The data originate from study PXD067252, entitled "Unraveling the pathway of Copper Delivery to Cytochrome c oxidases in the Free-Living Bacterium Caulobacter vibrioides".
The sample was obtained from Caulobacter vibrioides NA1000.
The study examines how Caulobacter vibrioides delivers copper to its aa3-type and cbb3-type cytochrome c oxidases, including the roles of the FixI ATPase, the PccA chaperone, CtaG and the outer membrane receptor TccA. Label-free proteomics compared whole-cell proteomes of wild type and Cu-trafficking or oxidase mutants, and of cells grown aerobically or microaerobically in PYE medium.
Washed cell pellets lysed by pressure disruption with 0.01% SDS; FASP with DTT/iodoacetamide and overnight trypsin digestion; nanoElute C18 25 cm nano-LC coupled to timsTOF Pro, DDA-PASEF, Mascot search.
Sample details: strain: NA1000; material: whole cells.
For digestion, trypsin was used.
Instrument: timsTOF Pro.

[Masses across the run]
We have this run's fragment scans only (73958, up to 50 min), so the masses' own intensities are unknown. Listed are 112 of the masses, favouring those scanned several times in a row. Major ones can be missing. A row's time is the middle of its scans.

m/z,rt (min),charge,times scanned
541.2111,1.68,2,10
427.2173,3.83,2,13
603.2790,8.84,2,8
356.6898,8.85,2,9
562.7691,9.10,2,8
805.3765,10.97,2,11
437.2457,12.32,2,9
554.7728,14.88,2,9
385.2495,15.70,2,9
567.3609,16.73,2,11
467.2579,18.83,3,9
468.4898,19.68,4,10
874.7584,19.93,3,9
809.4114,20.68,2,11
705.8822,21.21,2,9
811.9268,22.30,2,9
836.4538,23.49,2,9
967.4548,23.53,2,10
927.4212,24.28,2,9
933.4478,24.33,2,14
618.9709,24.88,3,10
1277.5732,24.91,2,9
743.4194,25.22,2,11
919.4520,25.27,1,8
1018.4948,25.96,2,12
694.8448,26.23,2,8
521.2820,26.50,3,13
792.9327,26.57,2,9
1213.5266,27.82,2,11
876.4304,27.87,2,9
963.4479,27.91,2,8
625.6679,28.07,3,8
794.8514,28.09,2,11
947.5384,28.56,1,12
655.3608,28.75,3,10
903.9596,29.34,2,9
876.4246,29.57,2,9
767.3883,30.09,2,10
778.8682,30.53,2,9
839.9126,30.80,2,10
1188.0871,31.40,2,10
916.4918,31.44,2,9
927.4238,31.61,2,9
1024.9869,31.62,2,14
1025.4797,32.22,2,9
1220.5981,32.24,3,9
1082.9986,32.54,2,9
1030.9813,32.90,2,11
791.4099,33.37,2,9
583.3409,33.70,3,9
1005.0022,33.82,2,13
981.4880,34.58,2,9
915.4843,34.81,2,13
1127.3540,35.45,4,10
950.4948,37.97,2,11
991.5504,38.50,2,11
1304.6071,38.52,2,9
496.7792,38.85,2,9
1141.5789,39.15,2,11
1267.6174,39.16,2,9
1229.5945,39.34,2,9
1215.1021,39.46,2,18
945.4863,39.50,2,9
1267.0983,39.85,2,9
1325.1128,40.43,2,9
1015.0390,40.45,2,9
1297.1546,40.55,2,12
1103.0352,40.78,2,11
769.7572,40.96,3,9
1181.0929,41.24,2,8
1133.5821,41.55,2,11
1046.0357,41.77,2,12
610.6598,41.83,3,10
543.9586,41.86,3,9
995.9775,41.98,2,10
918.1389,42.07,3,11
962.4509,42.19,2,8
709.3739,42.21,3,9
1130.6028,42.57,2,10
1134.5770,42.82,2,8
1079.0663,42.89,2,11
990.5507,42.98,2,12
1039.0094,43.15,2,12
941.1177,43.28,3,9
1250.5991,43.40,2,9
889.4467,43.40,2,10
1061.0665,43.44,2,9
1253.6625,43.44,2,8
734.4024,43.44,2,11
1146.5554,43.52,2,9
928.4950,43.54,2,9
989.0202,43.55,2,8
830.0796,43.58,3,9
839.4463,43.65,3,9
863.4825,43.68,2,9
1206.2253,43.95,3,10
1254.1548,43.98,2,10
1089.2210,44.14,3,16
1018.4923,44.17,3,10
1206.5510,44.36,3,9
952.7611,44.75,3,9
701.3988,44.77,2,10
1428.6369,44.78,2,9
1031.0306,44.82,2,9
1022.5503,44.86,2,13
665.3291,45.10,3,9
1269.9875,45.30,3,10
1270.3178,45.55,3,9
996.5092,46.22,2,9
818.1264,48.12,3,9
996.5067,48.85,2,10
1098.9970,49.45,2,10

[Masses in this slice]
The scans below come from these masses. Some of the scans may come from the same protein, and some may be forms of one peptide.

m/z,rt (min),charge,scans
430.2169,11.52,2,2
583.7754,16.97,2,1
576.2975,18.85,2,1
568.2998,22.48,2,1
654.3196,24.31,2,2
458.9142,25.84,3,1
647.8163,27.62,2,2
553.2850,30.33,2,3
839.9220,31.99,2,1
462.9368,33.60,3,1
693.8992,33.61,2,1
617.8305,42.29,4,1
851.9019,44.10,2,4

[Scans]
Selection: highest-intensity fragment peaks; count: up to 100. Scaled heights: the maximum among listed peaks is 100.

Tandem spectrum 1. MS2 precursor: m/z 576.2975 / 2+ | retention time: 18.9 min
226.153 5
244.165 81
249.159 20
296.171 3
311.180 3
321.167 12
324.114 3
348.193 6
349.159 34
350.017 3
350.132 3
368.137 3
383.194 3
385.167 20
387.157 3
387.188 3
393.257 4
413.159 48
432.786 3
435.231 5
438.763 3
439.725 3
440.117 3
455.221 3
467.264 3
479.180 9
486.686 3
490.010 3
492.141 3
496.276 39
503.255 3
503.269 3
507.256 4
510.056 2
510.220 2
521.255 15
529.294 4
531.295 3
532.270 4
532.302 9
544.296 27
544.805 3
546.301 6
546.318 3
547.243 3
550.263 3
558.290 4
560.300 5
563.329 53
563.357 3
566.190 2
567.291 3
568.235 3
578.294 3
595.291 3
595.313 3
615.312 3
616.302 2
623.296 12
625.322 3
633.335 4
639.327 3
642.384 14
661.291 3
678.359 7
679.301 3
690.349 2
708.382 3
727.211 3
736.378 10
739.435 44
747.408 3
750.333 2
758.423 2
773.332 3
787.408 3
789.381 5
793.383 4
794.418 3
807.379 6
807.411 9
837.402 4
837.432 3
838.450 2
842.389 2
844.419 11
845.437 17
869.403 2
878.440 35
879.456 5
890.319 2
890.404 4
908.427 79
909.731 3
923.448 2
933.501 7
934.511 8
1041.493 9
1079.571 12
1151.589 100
Identified fragments:
mz,ion
226.153,y2-H2O
244.165,y2
349.159,b4-CH4SO
383.194,int(LGDP)
385.167,a4
413.159,b4
467.264,y9^2+
496.276,int(PILGD)
529.294,y5
532.270,y10-NH3^2+
544.296,parent-CH4SO^2+
567.291,parent-H2O^2+
623.296,b6
642.384,y6
708.382,a7
736.378,b7
739.435,y7
890.404,b9-H2O
908.427,b9
933.501,y9
934.511,y9 13C
1151.589,parent
Candidate sequences:
* AM[+15.9949]GHPILGDPK (confidence 0.99)

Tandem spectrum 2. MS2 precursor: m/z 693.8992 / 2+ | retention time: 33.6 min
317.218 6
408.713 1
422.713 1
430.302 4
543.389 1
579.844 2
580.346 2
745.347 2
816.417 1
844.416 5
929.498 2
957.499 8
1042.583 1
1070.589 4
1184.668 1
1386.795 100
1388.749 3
Identified fragments:
mz,ion
317.218,y3
422.713,b8^2+
430.302,y4
543.389,y5
579.844,y11^2+
580.346,y11^2+ 13C
745.347,b7
816.417,a8
844.416,b8
957.499,b9
1042.583,a10
1070.589,b10
1386.795,parent
Candidate sequences:
* LDRDTSGVLLLGK (confidence 0.90)

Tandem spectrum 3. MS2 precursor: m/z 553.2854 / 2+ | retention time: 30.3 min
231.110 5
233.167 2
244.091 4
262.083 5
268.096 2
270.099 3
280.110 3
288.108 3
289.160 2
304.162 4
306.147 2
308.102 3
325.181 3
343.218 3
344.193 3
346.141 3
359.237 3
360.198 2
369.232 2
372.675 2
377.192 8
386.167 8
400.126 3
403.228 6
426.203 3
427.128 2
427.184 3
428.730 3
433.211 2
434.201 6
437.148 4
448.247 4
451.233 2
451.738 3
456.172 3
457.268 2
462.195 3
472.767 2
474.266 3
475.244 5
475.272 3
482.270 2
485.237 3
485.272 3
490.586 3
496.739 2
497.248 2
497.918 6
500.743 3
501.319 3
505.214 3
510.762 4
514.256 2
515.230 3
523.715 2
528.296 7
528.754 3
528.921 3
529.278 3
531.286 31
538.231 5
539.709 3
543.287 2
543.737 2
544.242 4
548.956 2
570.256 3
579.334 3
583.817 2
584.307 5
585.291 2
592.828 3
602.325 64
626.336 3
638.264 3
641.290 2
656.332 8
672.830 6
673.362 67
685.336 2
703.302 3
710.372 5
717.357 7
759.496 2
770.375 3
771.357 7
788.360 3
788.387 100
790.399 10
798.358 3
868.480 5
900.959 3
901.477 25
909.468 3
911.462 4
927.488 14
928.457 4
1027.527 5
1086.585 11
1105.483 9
Identified fragments:
mz,ion
304.162,y2
386.167,int(DAAQ)
403.228,y3
433.211,b4
451.233,y8^2+
514.256,y4-NH3
531.286,y4
584.307,y5-H2O
585.291,y5-NH3
602.325,y5
656.332,y6-NH3
673.362,y6
685.336,b7-H2O
770.375,y7-H2O
771.357,y7-NH3
788.387,y7
901.477,y8
Candidate sequences:
* GFIDAAQVER (confidence 0.99)

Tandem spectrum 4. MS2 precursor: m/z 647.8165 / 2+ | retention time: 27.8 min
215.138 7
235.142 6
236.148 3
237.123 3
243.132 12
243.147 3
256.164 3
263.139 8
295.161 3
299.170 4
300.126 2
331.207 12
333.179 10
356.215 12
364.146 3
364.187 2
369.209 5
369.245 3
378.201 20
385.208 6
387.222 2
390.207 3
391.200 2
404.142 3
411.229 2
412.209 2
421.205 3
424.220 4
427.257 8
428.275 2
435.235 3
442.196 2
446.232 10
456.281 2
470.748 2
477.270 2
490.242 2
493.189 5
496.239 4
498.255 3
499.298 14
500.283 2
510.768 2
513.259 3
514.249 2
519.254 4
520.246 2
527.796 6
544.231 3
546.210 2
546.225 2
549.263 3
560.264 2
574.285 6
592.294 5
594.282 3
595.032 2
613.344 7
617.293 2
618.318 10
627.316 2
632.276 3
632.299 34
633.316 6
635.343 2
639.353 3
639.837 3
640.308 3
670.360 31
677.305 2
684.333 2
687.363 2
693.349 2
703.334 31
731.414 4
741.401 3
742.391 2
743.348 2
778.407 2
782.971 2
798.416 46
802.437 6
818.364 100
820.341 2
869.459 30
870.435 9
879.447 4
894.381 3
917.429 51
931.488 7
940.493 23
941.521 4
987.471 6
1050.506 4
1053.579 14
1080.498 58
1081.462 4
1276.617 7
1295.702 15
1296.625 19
Identified fragments:
mz,ion
215.138,b2
235.142,int(YV-CO)
263.139,int(YV)
331.207,y3
378.201,b3
446.232,y4
477.270,b4
574.285,b5-H2O
592.294,b5
632.299,y6
703.334,y7
818.364,y8
917.429,y9
1080.498,y10
Candidate sequences:
* TLYVDAGEDGVR (confidence 0.99)
Probable second peptide in the scan: IELAAGAGNPGAVR, charge 2, m/z 648.36; its peaks: b2 243.132, b3 356.215, b4 427.257, y5 499.298, y6 613.344, y7 670.360, y8 741.401, y9 798.416, y10 869.459, y11 940.493, y12 1053.579

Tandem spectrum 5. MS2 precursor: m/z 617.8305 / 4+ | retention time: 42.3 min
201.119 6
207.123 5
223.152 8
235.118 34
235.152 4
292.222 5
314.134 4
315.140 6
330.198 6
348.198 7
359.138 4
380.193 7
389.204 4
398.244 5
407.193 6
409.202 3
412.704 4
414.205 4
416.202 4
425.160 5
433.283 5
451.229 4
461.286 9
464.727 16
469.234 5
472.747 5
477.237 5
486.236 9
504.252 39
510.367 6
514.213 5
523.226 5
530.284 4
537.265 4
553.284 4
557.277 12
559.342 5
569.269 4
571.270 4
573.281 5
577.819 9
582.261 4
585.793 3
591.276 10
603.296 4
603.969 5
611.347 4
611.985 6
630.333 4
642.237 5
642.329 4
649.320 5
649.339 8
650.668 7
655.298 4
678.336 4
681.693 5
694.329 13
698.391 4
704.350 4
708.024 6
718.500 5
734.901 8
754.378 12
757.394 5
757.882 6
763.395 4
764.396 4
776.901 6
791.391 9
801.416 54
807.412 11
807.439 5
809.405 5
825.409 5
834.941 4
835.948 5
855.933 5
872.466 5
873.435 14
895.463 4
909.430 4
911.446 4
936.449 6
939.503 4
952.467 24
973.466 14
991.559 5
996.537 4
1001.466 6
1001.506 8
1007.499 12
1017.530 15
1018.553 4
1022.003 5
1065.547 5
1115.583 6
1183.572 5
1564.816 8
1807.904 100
Identified fragments:
mz,ion
314.134,int(SPE)
380.193,int(HIE)
407.193,y3
451.229,int(HIEA)
461.286,int(LLPH)
486.236,y4-H2O
504.252,y4
557.277,int(PSAGML)
573.281,y5-H2O
591.276,y5
603.296,y17^3+
776.901,y14^2+
801.416,y7
855.933,y16^2+
872.466,y8
895.463,y17-H2O^2+
939.503,b18^2+
1001.506,y9
1807.904,y17
Candidate sequences:
* SILLPHPSAGMLHIEAPLSPEMK (confidence 0.90)

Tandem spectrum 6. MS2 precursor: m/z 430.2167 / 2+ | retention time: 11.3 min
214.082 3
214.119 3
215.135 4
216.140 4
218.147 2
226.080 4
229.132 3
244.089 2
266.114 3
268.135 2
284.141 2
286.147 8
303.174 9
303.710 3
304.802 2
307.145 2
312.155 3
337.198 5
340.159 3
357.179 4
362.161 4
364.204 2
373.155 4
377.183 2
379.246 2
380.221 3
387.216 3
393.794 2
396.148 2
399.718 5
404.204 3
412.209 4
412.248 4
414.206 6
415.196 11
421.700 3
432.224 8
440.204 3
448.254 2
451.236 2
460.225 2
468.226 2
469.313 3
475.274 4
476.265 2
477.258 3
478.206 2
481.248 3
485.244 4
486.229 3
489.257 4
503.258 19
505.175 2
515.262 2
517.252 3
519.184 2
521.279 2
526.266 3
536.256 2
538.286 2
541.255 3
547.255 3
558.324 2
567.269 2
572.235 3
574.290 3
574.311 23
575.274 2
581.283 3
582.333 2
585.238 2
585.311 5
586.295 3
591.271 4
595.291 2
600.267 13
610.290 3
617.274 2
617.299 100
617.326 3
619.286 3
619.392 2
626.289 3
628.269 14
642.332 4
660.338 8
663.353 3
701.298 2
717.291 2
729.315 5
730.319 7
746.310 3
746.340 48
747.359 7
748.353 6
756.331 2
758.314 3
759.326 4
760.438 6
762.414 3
Identified fragments: nothing assigned
Candidate sequences: unknown

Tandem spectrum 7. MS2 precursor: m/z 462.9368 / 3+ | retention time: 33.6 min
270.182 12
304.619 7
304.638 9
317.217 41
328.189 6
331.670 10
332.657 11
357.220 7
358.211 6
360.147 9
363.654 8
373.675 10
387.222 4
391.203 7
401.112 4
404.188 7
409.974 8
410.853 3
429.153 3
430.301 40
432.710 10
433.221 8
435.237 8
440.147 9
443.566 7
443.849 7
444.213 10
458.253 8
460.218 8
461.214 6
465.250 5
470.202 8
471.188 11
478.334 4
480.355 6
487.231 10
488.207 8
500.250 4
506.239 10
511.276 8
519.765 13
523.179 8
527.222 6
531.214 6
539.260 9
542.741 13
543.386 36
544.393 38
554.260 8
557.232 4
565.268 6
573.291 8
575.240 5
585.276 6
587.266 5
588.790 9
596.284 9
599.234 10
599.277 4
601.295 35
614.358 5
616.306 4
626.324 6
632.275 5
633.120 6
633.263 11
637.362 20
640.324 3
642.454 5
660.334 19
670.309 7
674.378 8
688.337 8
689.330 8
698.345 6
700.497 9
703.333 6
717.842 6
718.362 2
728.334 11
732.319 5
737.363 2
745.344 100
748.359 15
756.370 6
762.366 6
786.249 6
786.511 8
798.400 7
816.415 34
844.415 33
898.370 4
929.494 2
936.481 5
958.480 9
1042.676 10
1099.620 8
The same neutral mass as scan 2, at another charge and at about the same time. Recurring here: scan 2's b7, b8, y3, y4 and y5.
Identified fragments:
mz,ion
270.182,int(GVL)
317.217,y3
357.220,a3
430.301,y4
460.218,int(RDTS)
488.207,int(DRDT)
500.250,b4
543.386,y5
601.295,b5
637.362,y12^2+
642.454,y6
660.334,a6
670.309,b6-H2O
688.337,b6
728.334,b7-NH3
745.344,b7
786.511,y8
816.415,a8
844.415,b8
Candidate sequences:
* LDRDTSGVLLLGK (confidence 0.99)

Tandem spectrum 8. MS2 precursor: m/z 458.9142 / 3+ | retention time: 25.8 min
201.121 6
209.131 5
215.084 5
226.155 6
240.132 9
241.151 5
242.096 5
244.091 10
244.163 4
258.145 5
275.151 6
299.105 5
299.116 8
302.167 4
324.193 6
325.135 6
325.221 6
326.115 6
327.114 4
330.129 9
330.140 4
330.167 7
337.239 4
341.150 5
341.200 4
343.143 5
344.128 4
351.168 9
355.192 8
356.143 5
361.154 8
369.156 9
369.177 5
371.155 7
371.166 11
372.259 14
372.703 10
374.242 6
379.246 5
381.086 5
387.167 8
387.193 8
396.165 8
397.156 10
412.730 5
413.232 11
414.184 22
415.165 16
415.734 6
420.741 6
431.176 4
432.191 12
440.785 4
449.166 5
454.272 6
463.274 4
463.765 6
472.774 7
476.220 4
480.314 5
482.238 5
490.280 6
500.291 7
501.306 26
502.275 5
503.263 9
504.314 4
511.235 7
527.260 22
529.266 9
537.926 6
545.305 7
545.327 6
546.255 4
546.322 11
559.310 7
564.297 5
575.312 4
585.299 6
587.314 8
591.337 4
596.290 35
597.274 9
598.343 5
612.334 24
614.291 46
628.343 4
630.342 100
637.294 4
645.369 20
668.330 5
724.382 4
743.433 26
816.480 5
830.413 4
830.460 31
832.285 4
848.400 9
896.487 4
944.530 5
Identified fragments:
mz,ion
201.121,int(LS)
226.155,y2-H2O
242.096,b2-H2O
244.163,y2
258.145,int(EK)
330.167,int(SIE)
343.143,b3-H2O
344.128,b3-NH3
361.154,b3
372.259,y3
414.184,b4-H2O
415.165,b4-NH3
415.734,y7^2+
432.191,b4
463.274,y8-H2O^2+
463.765,y8-NH3^2+
501.306,y4
527.260,b5-H2O
612.334,y5-H2O
614.291,b6-H2O
630.342,y5
743.433,y6
830.460,y7
Candidate sequences:
* QMTALSIEEKPK (confidence 0.99)

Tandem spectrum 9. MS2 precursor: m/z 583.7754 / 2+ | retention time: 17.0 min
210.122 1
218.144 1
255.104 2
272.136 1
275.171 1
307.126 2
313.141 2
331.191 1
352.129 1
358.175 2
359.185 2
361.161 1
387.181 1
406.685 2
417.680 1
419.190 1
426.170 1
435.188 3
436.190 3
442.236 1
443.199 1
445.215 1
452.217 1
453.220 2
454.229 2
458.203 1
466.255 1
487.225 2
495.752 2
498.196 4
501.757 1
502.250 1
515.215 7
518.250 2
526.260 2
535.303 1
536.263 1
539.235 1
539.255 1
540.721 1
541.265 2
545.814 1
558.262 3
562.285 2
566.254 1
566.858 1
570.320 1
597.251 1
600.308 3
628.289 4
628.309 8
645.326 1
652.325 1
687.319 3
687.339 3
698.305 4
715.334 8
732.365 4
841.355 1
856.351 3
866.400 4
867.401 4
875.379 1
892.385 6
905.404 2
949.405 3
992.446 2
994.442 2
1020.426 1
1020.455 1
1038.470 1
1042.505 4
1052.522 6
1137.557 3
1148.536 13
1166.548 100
Identified fragments: nothing assigned
Candidate sequences: no confident match

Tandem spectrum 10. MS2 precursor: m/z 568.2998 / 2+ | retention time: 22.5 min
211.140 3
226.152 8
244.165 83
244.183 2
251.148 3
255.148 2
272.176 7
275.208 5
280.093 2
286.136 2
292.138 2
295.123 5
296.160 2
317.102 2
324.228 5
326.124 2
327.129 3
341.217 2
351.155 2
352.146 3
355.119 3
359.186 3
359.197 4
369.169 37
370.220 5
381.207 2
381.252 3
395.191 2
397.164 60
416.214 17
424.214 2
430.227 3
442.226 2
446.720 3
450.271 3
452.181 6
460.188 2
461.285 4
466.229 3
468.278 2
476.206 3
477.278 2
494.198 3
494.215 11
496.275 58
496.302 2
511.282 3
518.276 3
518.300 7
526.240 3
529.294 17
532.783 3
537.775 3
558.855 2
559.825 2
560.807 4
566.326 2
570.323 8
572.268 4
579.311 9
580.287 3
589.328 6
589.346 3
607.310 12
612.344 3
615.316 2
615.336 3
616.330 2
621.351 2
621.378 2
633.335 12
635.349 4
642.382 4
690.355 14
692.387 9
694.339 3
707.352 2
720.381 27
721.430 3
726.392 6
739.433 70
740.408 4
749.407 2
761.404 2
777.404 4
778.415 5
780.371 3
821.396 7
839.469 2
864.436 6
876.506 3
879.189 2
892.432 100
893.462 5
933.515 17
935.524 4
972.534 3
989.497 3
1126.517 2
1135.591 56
Compared with scan 1, this peptide measures about 16.00 Da lighter. Shared peaks include scan 1's y2, y5, y6, y7 and y9. Shifted by that mass: scan 1's b4 to 397.164, b6 to 607.310, b7 to 720.381, b9 to 892.432.
Identified fragments:
mz,ion
244.165,y2
292.138,int(GHP)
324.228,int(PIL)
359.197,y3
369.169,a4
370.220,y7^2+
381.252,int(PILG)
397.164,b4
416.214,y4
446.720,b9^2+
461.285,int(HPIL)
476.206,b5-H2O
494.215,b5
496.275,int(PILGD)
511.282,y5-H2O
529.294,y5
532.783,y10^2+
607.310,b6
642.382,y6
692.387,a7
720.381,b7
721.430,y7-H2O
739.433,y7
749.407,a8
777.404,b8
864.436,a9
876.506,y8
892.432,b9
933.515,y9
989.497,b10
1135.591,parent
Candidate sequences:
* AMGHPILGDPK (confidence 0.99)

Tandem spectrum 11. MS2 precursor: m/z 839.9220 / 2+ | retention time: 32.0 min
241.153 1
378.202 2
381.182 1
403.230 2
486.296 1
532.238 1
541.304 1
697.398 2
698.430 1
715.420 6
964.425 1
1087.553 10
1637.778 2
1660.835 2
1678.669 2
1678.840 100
Compared with scan 4, the neutral mass is about 384.21 Da heavier. Shared peaks include scan 4's b3. Shifted by that mass: that scan's y3 to 715.420 (y6 here), y7 to 1087.553 (y10 here).
Identified fragments:
mz,ion
378.202,b3
403.230,y3
715.420,y6
964.425,b9
1087.553,y10
1678.840,parent
Candidate sequences:
* TLYVDAGEDGVRLDR (confidence 0.90)

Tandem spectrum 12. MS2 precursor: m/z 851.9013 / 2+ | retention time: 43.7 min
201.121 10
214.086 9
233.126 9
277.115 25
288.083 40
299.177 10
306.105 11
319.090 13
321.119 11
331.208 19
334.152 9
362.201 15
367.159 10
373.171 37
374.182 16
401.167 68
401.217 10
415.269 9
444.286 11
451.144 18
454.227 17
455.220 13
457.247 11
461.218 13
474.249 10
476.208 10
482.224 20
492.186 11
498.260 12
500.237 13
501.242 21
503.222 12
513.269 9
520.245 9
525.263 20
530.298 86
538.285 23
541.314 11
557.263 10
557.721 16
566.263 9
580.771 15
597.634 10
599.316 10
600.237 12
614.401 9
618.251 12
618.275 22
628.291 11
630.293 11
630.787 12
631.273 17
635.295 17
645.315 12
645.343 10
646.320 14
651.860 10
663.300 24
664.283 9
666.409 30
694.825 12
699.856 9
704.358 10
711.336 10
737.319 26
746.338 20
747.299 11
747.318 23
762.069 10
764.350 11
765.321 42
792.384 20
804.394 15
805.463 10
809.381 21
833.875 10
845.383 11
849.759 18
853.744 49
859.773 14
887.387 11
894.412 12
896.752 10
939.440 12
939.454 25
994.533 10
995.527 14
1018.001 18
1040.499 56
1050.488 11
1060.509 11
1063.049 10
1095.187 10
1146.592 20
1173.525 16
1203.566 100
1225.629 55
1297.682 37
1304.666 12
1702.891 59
Identified fragments:
mz,ion
288.083,b3
362.201,y3
373.171,a4
401.167,b4
461.218,y8-H2O^2+
482.224,b5-H2O
500.237,b5
513.269,y5-NH3
530.298,y5
628.291,y6-NH3
645.315,y6
663.300,b6
699.856,y12-NH3^2+
746.338,b7-H2O
764.350,b7
792.384,y7
939.454,y8
1040.499,y9
1173.525,b10
1203.566,y10
Candidate sequences:
* GDDLVYTFFDPASQK (confidence 0.99)
Probable second peptide in the scan: FESGTGWPSFYAPFAEDHVVGVR, charge 3, m/z 852.40; its peaks: y3 331.208, y6 666.409, b7 765.321, y11 1225.629

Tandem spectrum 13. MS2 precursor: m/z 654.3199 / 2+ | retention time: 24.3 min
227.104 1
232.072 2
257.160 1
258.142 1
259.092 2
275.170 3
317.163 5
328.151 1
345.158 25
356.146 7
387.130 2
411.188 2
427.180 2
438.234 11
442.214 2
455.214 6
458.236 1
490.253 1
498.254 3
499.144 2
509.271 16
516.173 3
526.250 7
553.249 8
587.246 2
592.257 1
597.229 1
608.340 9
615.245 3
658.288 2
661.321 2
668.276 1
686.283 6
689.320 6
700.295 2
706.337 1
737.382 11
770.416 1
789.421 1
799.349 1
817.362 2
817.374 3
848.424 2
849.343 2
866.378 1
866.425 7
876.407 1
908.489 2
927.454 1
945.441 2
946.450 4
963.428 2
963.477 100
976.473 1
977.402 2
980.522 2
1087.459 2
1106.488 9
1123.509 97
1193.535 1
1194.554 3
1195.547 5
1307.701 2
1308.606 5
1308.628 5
Identified fragments:
mz,ion
227.104,int(PE)
257.160,y2-H2O
258.142,y2-NH3
259.092,int(EE)
275.170,y2
317.163,a3
345.158,b3
356.146,int(PEE)
387.130,int(C[+57.0215]PE)
438.234,y3
442.214,b4
455.214,int(PEEV)
509.271,y4
516.173,int(C[+57.0215]PEE)
526.250,int(PEEVA)
553.249,b5-H2O
608.340,y5
700.295,b6
737.382,y6
866.425,y7
946.450,y8-NH3
963.477,y8
1106.488,y9-NH3
1123.509,y9
1194.554,y10
Candidate sequences:
* IAC[+57.0215]PEEVAYQK (confidence 0.99)

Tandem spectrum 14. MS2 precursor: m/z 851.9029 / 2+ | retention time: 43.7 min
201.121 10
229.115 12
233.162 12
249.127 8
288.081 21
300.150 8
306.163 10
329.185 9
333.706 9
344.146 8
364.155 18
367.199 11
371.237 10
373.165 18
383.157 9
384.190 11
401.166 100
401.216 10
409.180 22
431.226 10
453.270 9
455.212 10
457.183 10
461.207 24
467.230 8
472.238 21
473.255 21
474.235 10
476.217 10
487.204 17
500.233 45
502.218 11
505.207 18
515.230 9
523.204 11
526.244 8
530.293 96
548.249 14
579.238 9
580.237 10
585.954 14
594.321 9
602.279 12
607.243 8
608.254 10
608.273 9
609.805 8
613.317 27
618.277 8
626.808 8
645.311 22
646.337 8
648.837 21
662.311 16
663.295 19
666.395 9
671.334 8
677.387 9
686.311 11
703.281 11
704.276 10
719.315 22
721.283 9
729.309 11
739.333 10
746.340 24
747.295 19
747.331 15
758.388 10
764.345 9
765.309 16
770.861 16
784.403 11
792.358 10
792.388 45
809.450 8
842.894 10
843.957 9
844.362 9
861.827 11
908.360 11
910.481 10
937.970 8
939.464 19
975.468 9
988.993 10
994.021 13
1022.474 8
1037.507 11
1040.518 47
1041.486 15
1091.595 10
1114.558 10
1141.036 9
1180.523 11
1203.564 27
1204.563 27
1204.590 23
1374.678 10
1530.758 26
Same precursor as scan 12 and at about the same time. The peaks in common include scan 12's b6, b7, y5, y6, y7, y8, y9 and y10.
Identified fragments:
mz,ion
288.081,b3
344.146,int(DDL)
383.157,b4-H2O
384.190,int(PASQ)
401.166,b4
472.238,a5
500.233,b5
530.293,y5
602.279,y10^2+
645.311,y6
663.295,b6
746.340,b7-H2O
764.345,b7
792.388,y7
842.894,parent-H2O^2+
939.464,y8
1022.474,y9-H2O
1040.518,y9
1203.564,y10
1204.563,y10 13C
1530.758,y13
Candidate sequences:
* GDDLVYTFFDPASQK (confidence 0.99)

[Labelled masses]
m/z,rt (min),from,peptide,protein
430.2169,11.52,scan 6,unknown,-
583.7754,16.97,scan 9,unknown,-
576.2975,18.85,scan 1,AM[+15.9949]GHPILGDPK,Pseudouridine synthase (A0A0H3C9P6)
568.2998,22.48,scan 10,AMGHPILGDPK,Pseudouridine synthase (A0A0H3C9P6)
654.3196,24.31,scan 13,IAC[+57.0215]PEEVAYQK,Glucose-1-phosphate thymidylyltransferase (A0A0H3C7C7)
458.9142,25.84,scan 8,QMTALSIEEKPK,Glucose-1-phosphate thymidylyltransferase (A0A0H3C7C7)
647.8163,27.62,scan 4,TLYVDAGEDGVR,Pseudouridine synthase (A0A0H3C9P6)
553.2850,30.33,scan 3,GFIDAAQVER,Glucose-1-phosphate thymidylyltransferase (A0A0H3C7C7)
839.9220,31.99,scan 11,TLYVDAGEDGVRLDR,Pseudouridine synthase (A0A0H3C9P6)
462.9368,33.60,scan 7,LDRDTSGVLLLGK,Pseudouridine synthase (A0A0H3C9P6)
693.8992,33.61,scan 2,LDRDTSGVLLLGK,Pseudouridine synthase (A0A0H3C9P6)
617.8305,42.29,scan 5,SILLPHPSAGMLHIEAPLSPEMK,Pseudouridine synthase (A0A0H3C9P6)
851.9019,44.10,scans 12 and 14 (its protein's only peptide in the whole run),GDDLVYTFFDPASQK,Acylamino-acid-releasing enzyme (A0A0H3C6H0) (rests on one peptide)

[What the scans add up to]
- Scans 1, 2, 4, 5, 7, 10 and 11: 5 peptides of Pseudouridine synthase (CCNA_02059, A0A0H3C9P6). These scans cover residues 8-22, 141-153, 252-262 and 283-305 of its 331 residues.
- Scans 3, 8 and 13: 3 peptides of Glucose-1-phosphate thymidylyltransferase (CCNA_01199, A0A0H3C7C7). These scans cover residues 151-162 and 248-268 of its 289 residues.